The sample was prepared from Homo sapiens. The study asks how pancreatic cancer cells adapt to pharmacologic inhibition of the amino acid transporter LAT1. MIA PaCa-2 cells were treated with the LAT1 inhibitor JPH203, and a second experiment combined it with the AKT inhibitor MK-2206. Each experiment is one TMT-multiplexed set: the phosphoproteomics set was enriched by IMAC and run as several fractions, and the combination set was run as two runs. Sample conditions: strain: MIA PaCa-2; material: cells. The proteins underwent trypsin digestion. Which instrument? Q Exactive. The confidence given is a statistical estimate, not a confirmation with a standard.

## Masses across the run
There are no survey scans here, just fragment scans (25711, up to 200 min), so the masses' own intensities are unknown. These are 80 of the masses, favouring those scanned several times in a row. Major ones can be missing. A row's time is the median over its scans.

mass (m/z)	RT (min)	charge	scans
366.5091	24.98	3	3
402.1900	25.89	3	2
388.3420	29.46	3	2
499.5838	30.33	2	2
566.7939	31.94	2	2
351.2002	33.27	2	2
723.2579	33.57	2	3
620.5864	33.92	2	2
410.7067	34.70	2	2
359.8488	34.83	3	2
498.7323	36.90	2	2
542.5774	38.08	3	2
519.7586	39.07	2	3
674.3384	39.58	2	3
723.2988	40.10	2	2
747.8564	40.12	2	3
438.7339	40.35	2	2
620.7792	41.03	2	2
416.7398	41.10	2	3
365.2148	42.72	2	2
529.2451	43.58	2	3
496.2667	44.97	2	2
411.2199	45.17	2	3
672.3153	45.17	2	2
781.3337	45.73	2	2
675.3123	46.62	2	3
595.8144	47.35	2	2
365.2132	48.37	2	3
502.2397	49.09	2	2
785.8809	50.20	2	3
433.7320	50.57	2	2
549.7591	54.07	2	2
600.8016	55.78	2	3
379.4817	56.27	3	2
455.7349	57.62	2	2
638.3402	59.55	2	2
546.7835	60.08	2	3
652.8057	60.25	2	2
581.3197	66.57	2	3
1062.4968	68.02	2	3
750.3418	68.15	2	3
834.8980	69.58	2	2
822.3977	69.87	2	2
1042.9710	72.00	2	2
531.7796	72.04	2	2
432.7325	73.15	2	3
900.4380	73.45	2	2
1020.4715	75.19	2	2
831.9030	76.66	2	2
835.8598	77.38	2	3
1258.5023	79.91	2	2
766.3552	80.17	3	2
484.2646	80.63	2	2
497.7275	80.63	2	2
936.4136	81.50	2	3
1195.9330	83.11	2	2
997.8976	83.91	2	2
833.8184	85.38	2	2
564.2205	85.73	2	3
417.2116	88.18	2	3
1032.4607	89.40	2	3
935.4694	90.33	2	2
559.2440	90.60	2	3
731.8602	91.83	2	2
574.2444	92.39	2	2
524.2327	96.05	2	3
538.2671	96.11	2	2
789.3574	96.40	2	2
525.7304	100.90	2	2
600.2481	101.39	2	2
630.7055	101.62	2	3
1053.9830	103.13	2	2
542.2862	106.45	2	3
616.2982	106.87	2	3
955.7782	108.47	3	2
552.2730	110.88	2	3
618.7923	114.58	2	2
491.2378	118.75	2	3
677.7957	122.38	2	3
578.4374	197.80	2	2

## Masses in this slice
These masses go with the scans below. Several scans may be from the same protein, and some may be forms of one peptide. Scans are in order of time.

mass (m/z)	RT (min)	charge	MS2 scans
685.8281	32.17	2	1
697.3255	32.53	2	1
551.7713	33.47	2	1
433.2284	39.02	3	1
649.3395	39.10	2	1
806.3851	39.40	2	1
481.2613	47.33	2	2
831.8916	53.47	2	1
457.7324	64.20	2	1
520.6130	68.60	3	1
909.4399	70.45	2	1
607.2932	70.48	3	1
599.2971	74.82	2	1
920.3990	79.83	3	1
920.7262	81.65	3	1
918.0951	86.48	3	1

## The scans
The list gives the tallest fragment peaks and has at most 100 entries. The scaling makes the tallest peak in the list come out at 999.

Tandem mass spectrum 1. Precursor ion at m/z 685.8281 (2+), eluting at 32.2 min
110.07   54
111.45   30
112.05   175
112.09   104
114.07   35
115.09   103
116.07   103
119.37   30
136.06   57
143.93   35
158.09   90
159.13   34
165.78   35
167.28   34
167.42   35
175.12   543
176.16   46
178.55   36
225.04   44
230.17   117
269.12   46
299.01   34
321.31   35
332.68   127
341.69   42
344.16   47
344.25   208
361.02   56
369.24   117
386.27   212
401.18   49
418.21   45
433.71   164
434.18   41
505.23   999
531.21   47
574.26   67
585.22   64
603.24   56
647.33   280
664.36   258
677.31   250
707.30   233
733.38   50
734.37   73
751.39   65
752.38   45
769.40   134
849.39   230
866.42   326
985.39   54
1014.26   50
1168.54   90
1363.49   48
What it could be:
#1 [TMT6plex]-RYDSN[Deamidated]SGGER | 99%
Protein: 26S proteasome regulatory subunit 4 (PSMC1, P62191)
Assigned peaks:
112.09	imm. R-NH3
158.09	y_1-NH3
175.12	y_1
230.17	whole tag
344.16	y_3-NH3
386.27	b_1
401.18	y_4-NH3
418.21	y_4
433.71	b_5^2+
505.23	y_5
603.24	y_6-NH3
647.33	b_3-NH3
664.36	b_3
677.31	precursor-NH3^2+
707.30	y_7
733.38	b_4-H2O
734.37	b_4-NH3
751.39	b_4
849.39	b_5-NH3
866.42	b_5
985.39	y_9

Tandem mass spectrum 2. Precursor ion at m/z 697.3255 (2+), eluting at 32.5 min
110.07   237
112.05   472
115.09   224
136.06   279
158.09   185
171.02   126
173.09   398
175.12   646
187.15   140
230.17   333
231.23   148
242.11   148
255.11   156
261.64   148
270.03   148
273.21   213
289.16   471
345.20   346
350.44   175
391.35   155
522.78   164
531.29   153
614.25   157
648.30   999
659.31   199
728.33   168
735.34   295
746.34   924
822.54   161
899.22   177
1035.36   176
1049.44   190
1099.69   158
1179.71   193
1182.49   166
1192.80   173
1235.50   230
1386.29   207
What it could be:
#1 [TMT6plex]-DSTDSPGSENR | 95%
Protein: E3 ubiquitin-protein ligase MYCBP2 (MYCBP2, O75592)
Assigned peaks:
158.09	y_1-NH3
175.12	y_1
230.17	whole tag
242.11	int(SPG)
289.16	y_2
345.20	b_1
648.30	b_4
659.31	y_6
728.33	y_7-H2O
735.34	b_5
746.34	y_7
1049.44	y_10

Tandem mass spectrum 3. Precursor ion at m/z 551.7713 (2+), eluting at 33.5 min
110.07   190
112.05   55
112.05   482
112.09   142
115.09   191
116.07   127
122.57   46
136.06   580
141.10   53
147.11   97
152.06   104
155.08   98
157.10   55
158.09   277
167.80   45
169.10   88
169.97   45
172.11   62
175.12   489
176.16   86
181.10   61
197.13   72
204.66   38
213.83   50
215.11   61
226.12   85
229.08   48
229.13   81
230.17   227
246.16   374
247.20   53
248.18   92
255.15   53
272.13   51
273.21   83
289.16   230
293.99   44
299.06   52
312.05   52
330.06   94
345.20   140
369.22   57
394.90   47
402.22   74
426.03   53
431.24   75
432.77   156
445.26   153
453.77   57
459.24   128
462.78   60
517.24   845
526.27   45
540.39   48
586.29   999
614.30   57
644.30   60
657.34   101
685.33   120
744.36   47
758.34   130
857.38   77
What it could be:
#1 [TMT6plex]-DGDPAEGGR | 99%
Protein: ATR-interacting protein (ATRIP, Q8WXE1)
Assigned peaks:
112.09	imm. R-NH3
158.09	y_1-NH3
175.12	y_1
215.11	y_2-NH3
230.17	whole tag
272.13	y_3-NH3
289.16	y_3
345.20	b_1
402.22	b_2
517.24	b_3
586.29	y_6
614.30	b_4
657.34	a_5
685.33	b_5
758.34	y_8

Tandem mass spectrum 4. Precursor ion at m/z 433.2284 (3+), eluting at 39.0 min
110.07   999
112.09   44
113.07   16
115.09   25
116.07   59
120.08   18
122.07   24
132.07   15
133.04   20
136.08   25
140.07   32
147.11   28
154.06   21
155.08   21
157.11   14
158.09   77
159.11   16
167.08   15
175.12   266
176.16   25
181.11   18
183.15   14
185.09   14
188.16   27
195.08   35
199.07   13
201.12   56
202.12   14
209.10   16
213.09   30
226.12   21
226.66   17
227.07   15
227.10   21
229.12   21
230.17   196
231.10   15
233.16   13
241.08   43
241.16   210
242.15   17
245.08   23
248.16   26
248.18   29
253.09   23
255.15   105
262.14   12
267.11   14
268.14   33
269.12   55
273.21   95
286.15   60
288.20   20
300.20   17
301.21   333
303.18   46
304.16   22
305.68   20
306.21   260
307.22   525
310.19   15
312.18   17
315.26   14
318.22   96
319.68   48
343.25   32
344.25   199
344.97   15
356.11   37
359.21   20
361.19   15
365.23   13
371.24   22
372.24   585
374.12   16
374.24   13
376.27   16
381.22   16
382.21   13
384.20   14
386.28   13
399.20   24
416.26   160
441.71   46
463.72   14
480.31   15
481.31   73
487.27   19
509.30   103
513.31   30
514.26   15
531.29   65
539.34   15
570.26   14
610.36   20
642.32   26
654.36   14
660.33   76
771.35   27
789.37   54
What it could be:
#1 [TMT6plex]-AAHEEDLQR | 99%
Protein: Rootletin (CROCC, Q5TZA2)
Assigned peaks:
110.07	imm. H
112.09	imm. R-NH3
157.11	y_1-H2O
158.09	y_1-NH3
175.12	y_1
181.11	int(AH-CO)
201.12	int(DL-CO)
209.10	int(AH)
227.07	int(ED-H2O)
229.12	int(DL)
230.17	whole tag
242.15	int(LQ)
245.08	int(ED)
255.15	b_3^2+
267.11	int(HE)
273.21	a_1
286.15	y_2-NH3
301.21	b_1
303.18	y_2
319.68	b_4^2+
344.25	a_2
356.11	int(EED-H2O)
372.24	b_2
374.12	int(EED)
384.20	b_5^2+
416.26	y_3
441.71	b_6^2+
463.72	y_7^2+
481.31	a_3
509.30	b_3
514.26	y_4-NH3
531.29	y_4
642.32	y_5-H2O
660.33	y_5
789.37	y_6

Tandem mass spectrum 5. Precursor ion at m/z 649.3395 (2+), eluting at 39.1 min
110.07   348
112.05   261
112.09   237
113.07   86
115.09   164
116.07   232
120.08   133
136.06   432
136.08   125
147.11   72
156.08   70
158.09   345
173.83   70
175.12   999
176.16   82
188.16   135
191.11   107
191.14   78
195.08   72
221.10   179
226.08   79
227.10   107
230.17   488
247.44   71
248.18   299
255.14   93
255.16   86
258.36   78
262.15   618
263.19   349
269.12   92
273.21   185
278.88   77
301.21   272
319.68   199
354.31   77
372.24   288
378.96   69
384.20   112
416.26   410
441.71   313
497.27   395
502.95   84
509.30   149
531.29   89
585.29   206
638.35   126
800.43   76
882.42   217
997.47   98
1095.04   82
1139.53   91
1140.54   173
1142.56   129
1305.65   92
Same neutral mass as scan 4, at another charge and at about the same time. Recurring here: scan 4's b_2, b_3, b_4^2+, b_5^2+, b_6^2+, y_1, y_3 and y_4.
What it could be:
#1 [TMT6plex]-AAHEEDLQR | 99%
Protein: Rootletin (CROCC, Q5TZA2)
Assigned peaks:
110.07	imm. H
112.09	imm. R-NH3
158.09	y_1-NH3
175.12	y_1
230.17	whole tag
273.21	a_1
301.21	b_1
319.68	b_4^2+
372.24	b_2
384.20	b_5^2+
416.26	y_3
441.71	b_6^2+
509.30	b_3
531.29	y_4
638.35	b_4
882.42	b_6
997.47	y_8

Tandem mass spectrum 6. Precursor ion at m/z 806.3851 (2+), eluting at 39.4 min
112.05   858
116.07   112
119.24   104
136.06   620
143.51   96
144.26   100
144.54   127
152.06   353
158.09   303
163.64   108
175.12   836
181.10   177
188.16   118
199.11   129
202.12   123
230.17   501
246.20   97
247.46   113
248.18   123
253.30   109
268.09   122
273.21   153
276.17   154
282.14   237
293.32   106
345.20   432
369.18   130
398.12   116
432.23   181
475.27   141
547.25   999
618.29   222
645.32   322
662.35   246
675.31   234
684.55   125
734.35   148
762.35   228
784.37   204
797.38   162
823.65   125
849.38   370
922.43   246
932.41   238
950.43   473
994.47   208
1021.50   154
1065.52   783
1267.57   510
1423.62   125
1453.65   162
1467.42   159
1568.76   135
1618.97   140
What it could be:
#1 [TMT6plex]-DSDAGSSTPTTSTR | 99%
Protein: SWI/SNF-related matrix-associated actin-dependent regulator of chromatin subfamily A member 4 (SMARCA4, P51532)
Assigned peaks:
158.09	y_1-NH3
175.12	y_1
181.10	int(TP-H2O)
199.11	int(TP)
230.17	whole tag
276.17	y_2
345.20	b_1
432.23	b_2
547.25	b_3
618.29	b_4
645.32	y_6-NH3
662.35	y_6
675.31	b_5
734.35	a_6
762.35	b_6
797.38	precursor-H2O^2+
849.38	b_7
922.43	a_8
932.41	b_8-H2O
950.43	b_8
994.47	y_10
1065.52	y_11
1267.57	y_13

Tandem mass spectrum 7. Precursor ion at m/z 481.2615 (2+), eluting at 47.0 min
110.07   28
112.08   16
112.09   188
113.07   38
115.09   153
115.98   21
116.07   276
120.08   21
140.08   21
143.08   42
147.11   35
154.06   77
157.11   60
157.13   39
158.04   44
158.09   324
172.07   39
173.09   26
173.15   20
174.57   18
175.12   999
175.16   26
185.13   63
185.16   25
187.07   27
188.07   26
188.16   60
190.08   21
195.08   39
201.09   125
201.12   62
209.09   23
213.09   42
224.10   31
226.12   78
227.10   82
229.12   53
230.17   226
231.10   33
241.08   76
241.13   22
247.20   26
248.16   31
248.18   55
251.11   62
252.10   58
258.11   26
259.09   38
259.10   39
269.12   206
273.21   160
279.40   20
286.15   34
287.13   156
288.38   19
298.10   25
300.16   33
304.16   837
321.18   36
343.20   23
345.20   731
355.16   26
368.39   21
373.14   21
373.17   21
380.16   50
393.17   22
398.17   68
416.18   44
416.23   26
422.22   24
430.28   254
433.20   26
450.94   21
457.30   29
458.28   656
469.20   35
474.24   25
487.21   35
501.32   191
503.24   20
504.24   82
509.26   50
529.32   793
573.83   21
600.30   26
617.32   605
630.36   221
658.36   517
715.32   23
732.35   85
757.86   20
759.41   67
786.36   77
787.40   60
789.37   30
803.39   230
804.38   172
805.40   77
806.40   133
What it could be: unassigned

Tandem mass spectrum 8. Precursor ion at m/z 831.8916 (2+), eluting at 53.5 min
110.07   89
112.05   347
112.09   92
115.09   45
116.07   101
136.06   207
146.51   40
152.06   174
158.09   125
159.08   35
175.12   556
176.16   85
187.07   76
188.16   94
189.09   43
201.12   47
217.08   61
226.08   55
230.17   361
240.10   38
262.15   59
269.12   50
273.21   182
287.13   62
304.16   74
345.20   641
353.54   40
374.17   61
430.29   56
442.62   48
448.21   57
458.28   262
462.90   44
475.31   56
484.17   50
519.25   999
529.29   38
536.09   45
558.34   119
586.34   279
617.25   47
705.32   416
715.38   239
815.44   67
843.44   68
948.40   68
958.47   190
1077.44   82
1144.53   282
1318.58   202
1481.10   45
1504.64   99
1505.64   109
What it could be:
#1 [TMT6plex]-DLQEQDADAGSER | 99%
Protein: Putative ATP-dependent RNA helicase DHX57 (DHX57, Q6P158)
Assigned peaks:
112.09	imm. R-NH3
158.09	y_1-NH3
159.08	int(DA-CO)
175.12	y_1
187.07	int(DA)
189.09	int(SE-CO)
217.08	int(SE)
230.17	whole tag
287.13	y_2-NH3
304.16	y_2
345.20	b_1
374.17	y_3-NH3
430.29	a_2
448.21	y_4
458.28	b_2
519.25	y_5
558.34	a_3
586.34	b_3
617.25	y_6-NH3
705.32	y_7
715.38	b_4
815.44	a_5
843.44	b_5
948.40	y_9
958.47	b_6
1077.44	y_10
1144.53	b_8
1318.58	y_12

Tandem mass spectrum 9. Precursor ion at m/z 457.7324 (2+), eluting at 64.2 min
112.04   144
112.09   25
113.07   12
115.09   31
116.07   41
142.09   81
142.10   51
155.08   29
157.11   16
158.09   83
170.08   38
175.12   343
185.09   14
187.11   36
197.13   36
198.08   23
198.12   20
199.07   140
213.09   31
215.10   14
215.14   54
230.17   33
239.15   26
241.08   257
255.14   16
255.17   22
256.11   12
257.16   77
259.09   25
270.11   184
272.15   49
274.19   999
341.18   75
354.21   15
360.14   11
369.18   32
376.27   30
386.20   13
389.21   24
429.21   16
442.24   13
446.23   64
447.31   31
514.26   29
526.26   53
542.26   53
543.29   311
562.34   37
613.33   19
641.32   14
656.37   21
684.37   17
What it could be:
#1 [Acetyl]-SELPGDVR | 99%
Protein: Surfeit locus protein 2 (SURF2, Q15527)
Assigned peaks:
112.09	imm. R-NH3
155.08	int(PG)
157.11	y_1-H2O
158.09	y_1-NH3
175.12	y_1
187.11	int(DV-CO)
215.10	int(DV)
241.08	b_2-H2O
257.16	y_2-NH3
259.09	b_2
270.11	int(PGD)
272.15	y_5^2+
274.19	y_2
369.18	int(PGDV)
389.21	y_3
429.21	y_4-NH3
446.23	y_4
543.29	y_5
656.37	y_6

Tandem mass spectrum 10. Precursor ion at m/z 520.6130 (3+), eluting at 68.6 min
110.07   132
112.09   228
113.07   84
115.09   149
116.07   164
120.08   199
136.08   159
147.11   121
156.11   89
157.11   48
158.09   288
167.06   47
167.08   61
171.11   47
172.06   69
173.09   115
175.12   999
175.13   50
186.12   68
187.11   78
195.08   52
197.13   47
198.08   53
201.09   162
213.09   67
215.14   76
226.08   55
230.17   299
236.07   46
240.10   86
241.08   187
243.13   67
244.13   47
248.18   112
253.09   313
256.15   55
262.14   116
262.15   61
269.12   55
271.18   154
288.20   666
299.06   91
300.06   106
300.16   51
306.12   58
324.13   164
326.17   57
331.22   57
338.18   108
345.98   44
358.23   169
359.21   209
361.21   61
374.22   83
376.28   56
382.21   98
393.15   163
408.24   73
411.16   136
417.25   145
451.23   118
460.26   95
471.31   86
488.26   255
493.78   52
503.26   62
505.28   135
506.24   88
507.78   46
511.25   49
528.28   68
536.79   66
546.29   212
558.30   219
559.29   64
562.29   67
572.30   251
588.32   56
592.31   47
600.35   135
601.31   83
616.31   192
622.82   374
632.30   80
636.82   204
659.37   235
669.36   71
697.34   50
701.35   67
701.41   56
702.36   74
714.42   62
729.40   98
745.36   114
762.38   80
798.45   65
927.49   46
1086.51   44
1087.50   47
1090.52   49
What it could be:
#1 [TMT6plex]-EEQERLEELR | 99%
Protein: Rootletin (CROCC, Q5TZA2)
Assigned peaks:
112.09	imm. R-NH3
157.11	y_1-H2O
158.09	y_1-NH3
175.12	y_1
230.17	whole tag
271.18	y_2-NH3
288.20	y_2
331.22	a_1
359.21	b_1
408.24	y_6^2+
417.25	y_3
451.23	b_5^2+
460.26	a_2
488.26	b_2
507.78	b_6^2+
528.28	y_4-H2O
536.79	y_8^2+
546.29	y_4
572.30	b_7^2+
588.32	a_3
592.31	y_9-H2O^2+
601.31	y_9^2+
616.31	b_3
636.82	b_8^2+
659.37	y_5
745.36	b_4
798.45	y_6-NH3
927.49	y_7-NH3
Further peaks fit a co-eluting peptide: [TMT6plex]-QLEEAEEEAQR, charge 3, m/z 520.93; its peaks: y_3 374.22, b_2 471.31, y_4 503.26, b_3 600.35, y_5 632.30, b_4 729.40

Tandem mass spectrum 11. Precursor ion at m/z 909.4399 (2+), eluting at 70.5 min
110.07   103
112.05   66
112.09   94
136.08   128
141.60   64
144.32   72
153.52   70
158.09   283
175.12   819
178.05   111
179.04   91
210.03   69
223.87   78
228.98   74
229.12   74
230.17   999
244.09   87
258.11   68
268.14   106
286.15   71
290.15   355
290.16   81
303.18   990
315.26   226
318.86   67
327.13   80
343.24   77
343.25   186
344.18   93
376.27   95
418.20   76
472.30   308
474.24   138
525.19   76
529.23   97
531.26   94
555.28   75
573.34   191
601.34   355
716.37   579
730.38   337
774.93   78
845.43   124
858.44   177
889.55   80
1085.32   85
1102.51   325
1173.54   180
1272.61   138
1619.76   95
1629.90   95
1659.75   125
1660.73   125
What it could be:
#1 [TMT6plex]-LEEEQEDAVQDGAR | 99%
Protein: Rootletin (CROCC, Q5TZA2)
Assigned peaks:
112.09	imm. R-NH3
158.09	y_1-NH3
175.12	y_1
230.17	whole tag
244.09	int(QD)
258.11	int(EQ)
286.15	y_3-NH3
303.18	y_3
315.26	a_1
343.25	b_1
418.20	y_4
472.30	b_2
529.23	y_5-NH3
573.34	a_3
601.34	b_3
716.37	y_7
730.38	b_4
858.44	b_5
1102.51	b_7
1173.54	b_8
1272.61	b_9

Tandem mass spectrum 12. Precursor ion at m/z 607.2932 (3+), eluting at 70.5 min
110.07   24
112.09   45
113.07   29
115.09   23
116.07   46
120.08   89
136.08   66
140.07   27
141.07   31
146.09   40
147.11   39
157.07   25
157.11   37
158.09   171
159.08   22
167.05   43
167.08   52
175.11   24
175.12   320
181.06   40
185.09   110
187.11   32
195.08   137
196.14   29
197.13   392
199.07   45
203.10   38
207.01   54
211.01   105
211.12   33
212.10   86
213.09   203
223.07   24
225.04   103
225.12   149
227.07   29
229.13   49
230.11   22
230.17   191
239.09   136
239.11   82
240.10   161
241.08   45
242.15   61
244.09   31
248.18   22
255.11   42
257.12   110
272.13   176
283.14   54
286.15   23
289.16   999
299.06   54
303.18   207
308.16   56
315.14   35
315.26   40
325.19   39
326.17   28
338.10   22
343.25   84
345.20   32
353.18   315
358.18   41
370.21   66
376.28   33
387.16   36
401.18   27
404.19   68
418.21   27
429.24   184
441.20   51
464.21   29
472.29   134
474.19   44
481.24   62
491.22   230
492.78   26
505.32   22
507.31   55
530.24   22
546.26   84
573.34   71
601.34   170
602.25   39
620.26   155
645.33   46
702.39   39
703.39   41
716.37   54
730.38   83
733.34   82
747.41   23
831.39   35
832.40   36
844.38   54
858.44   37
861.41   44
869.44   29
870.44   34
What it could be:
#1 [TMT6plex]-LEEEQEDAVQDGAR picked at isotope +2 | 75%
#2 [TMT6plex]-LEEEQ[Deamidated]EDAVQDGAR picked at isotope +1 | 10%
Protein: Rootletin (CROCC, Q5TZA2)
Assigned peaks (best match):
112.09	imm. R-NH3
157.11	y_1-H2O
158.09	y_1-NH3
175.12	y_1
229.13	y_2-NH3
230.17	whole tag
244.09	int(DGA)
286.15	y_3-NH3
303.18	y_3
315.26	a_1
343.25	b_1
401.18	y_4-NH3
418.21	y_4
472.29	b_2
546.26	y_5
573.34	a_3
601.34	b_3
645.33	y_6
702.39	a_4
703.39	a_4 13C
716.37	y_7
730.38	b_4
831.39	y_8
832.40	y_8 13C
858.44	b_5

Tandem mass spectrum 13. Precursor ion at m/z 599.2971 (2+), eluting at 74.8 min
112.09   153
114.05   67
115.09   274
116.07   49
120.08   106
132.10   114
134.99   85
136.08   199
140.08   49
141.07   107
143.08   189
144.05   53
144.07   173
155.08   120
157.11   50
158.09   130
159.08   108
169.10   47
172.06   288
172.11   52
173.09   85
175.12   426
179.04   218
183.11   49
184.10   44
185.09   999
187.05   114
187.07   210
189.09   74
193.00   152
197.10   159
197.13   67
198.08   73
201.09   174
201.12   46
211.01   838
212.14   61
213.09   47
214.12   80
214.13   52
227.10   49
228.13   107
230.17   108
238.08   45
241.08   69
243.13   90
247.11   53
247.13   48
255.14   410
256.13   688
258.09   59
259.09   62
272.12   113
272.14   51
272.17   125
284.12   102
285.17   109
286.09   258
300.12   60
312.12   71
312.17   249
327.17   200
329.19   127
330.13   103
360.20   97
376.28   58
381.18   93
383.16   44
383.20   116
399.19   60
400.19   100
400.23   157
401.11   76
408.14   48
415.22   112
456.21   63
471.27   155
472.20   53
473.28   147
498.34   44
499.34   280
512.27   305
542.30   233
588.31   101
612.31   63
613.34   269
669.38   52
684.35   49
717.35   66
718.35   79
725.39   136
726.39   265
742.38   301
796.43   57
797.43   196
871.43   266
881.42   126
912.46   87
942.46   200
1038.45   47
What it could be:
#1 [Acetyl]-AAAAEEAAAAGPR | 99%
Protein: Isoform 2 of NEDD8-conjugating enzyme Ubc12 (UBE2M, P61081-2)
Assigned peaks:
112.09	imm. R-NH3
114.05	b_1
157.11	y_1-H2O
158.09	y_1-NH3
175.12	y_1
185.09	b_2
214.12	int(AAA)
228.13	a_3
255.14	y_2-NH3
256.13	b_3
272.12	int(AAE)
272.17	y_2
312.12	int(AEE-H2O)
312.17	y_3-NH3
327.17	b_4
329.19	y_3
330.13	int(AEE)
383.20	y_4-NH3
400.23	y_4
456.21	b_5
471.27	y_5
542.30	y_6
613.34	y_7
742.38	y_8
871.43	y_9
942.46	y_10

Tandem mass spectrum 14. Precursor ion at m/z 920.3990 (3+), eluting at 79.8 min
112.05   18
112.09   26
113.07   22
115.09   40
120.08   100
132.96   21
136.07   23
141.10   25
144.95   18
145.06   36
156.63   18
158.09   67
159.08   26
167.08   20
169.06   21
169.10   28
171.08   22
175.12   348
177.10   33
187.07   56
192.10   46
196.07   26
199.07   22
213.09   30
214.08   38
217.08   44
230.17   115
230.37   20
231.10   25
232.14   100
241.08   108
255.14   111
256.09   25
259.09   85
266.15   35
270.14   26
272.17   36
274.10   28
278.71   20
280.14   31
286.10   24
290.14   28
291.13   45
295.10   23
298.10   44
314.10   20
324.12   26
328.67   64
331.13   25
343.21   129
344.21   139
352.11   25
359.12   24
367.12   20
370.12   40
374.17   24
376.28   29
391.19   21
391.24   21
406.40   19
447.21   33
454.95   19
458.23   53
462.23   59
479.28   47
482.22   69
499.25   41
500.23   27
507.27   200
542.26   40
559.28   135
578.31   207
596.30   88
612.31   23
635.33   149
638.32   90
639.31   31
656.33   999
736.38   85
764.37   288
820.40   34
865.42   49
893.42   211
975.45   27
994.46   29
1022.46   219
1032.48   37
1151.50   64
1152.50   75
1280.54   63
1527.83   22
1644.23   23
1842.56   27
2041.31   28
What it could be:
#1 [TMT6plex]-NYAGEEEEEGSGSSEGFDPPATDR | 99%
Protein: Y-box-binding protein 3 (YBX3, P16989)
Assigned peaks:
112.09	imm. R-NH3
120.08	imm. F
136.07	imm. Y
141.10	int(PA-CO)
145.06	int(GS)
158.09	y_1-NH3
159.08	int(GE-CO)
169.06	int(GE-H2O)
169.10	int(PA)
175.12	y_1
187.07	int(GE)
199.07	int(SE-H2O)
213.09	int(DP)
217.08	int(SE)
230.17	whole tag
231.10	int(EE-CO)
241.08	int(EE-H2O)
256.09	int(EGS-H2O)
259.09	int(EE)
266.15	int(PPA)
270.14	int(PAT)
274.10	int(EGS)
280.14	y_5^2+
290.14	y_2
328.67	y_6^2+
344.21	b_1
374.17	y_3-NH3
391.19	y_3
462.23	y_4
479.28	a_2
482.22	int(PPATD)
507.27	b_2
542.26	y_5-NH3
559.28	y_5
578.31	b_3
635.33	b_4
638.32	y_6-H2O
639.31	y_6-NH3
656.33	y_6
736.38	a_5
764.37	b_5
865.42	a_6
893.42	b_6
975.45	y_9
994.46	a_7
1022.46	b_7
1151.50	b_8
1152.50	b_8 13C
1280.54	b_9

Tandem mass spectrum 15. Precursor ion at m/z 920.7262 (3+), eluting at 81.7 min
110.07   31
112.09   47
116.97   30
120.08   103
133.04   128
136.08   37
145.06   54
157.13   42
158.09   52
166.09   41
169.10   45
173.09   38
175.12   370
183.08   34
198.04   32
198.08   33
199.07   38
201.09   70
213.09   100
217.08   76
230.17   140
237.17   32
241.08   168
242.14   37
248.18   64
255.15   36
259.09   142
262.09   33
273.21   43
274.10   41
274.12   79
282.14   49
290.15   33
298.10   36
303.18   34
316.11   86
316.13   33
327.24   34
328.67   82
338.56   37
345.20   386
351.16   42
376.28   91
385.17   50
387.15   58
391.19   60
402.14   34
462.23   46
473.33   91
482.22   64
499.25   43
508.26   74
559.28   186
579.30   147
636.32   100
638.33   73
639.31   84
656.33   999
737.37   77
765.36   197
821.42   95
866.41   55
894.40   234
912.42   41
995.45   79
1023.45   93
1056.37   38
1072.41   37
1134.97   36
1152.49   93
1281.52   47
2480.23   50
Relative to scan 14, this peptide measures about 0.98 Da heavier. Recurring here: scan 14's y_1, y_2, y_3, y_4, y_5, y_6 and y_6^2+. Moved by the same mass: scan 14's b_1 to 345.20, b_2 to 508.26, b_3 to 579.30, b_4 to 636.32, b_5 to 765.36.
What it could be:
#1 [TMT6plex]-N[Deamidated]YAGEEEEEGSGSSEGFDPPATDR | 99%
Protein: Y-box-binding protein 3 (YBX3, P16989)
Assigned peaks:
112.09	imm. R-NH3
120.08	imm. F
136.08	imm. Y
145.06	int(GS)
158.09	y_1-NH3
169.10	int(PA)
173.09	int(AT)
175.12	y_1
199.07	int(SE-H2O)
213.09	int(DP)
217.08	int(SE)
230.17	whole tag
241.08	int(EE-H2O)
259.09	int(EE)
274.10	int(EGS)
290.15	y_2
298.10	int(GEE-H2O)
316.11	int(GEE)
328.67	y_6^2+
345.20	b_1
385.17	int(PATD)
387.15	int(AGEE)
391.19	y_3
462.23	y_4
482.22	int(PPATD)
508.26	b_2
559.28	y_5
579.30	b_3
636.32	b_4
638.33	y_6-H2O
639.31	y_6-NH3
656.33	y_6
737.37	a_5
765.36	b_5
866.41	a_6
894.40	b_6
995.45	a_7
1023.45	b_7
1152.49	b_8
1281.52	b_9

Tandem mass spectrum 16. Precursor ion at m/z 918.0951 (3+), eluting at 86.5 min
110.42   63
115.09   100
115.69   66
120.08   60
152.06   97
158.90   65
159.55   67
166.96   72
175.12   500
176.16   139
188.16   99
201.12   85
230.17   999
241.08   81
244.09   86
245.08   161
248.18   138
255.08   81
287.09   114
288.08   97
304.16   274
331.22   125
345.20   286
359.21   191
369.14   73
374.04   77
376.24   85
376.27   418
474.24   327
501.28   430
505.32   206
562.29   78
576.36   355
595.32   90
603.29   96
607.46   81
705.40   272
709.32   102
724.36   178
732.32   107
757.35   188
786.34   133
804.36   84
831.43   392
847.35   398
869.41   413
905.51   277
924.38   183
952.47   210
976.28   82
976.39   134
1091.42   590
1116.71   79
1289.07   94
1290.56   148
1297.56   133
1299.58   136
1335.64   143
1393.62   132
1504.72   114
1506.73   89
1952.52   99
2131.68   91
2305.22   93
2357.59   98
What it could be:
#1 [TMT6plex]-EDEEDEDLGRGEEDSLEAEK[TMT6plex] | 99%
Protein: Protein jagged-2 (JAG2, Q9Y219)
Assigned peaks:
230.17	whole tag
331.22	a_1
359.21	b_1
376.27	y_1
474.24	b_2
505.32	y_2
576.36	y_3
603.29	b_3
705.40	y_4
709.32	b_10^2+
732.32	b_4
831.43	y_13^2+
847.35	b_5
905.51	y_6
924.38	b_14^2+
976.39	b_6
1091.42	b_7
1335.64	y_10

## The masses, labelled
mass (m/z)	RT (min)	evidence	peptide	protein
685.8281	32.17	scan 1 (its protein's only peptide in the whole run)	[TMT6plex]-RYDSN[Deamidated]SGGER	PSMC1 (rests on one peptide)
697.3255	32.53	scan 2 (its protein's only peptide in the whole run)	[TMT6plex]-DSTDSPGSENR	MYCBP2 (rests on one peptide)
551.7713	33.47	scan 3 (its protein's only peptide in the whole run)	[TMT6plex]-DGDPAEGGR	ATRIP (rests on one peptide)
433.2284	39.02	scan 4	[TMT6plex]-AAHEEDLQR	CROCC
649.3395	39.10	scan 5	[TMT6plex]-AAHEEDLQR	CROCC
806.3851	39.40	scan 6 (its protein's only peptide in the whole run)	[TMT6plex]-DSDAGSSTPTTSTR	SMARCA4 (rests on one peptide)
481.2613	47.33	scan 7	unlabelled	-
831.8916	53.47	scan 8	[TMT6plex]-DLQEQDADAGSER	DHX57
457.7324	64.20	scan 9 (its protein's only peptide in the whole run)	[Acetyl]-SELPGDVR	SURF2 (rests on one peptide)
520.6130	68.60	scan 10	[TMT6plex]-EEQERLEELR	CROCC
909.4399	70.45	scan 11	[TMT6plex]-LEEEQEDAVQDGAR	CROCC
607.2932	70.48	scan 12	[TMT6plex]-LEEEQEDAVQDGAR picked at isotope +2 (uncertain)	CROCC
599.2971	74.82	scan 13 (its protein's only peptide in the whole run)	[Acetyl]-AAAAEEAAAAGPR	UBE2M (rests on one peptide)
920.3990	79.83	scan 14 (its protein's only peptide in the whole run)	[TMT6plex]-NYAGEEEEEGSGSSEGFDPPATDR	YBX3 (rests on one peptide)
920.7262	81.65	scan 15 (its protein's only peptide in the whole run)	[TMT6plex]-N[Deamidated]YAGEEEEEGSGSSEGFDPPATDR	YBX3 (rests on one peptide)
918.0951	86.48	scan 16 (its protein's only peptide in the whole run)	[TMT6plex]-EDEEDEDLGRGEEDSLEAEK[TMT6plex]	JAG2 (rests on one peptide)

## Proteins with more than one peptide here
- Scans 4, 5, 10, 11 and 12: 3 peptides of Rootletin (CROCC, Q5TZA2). These scans cover residues 643-656, 785-794 and 989-997 of its 2017 residues.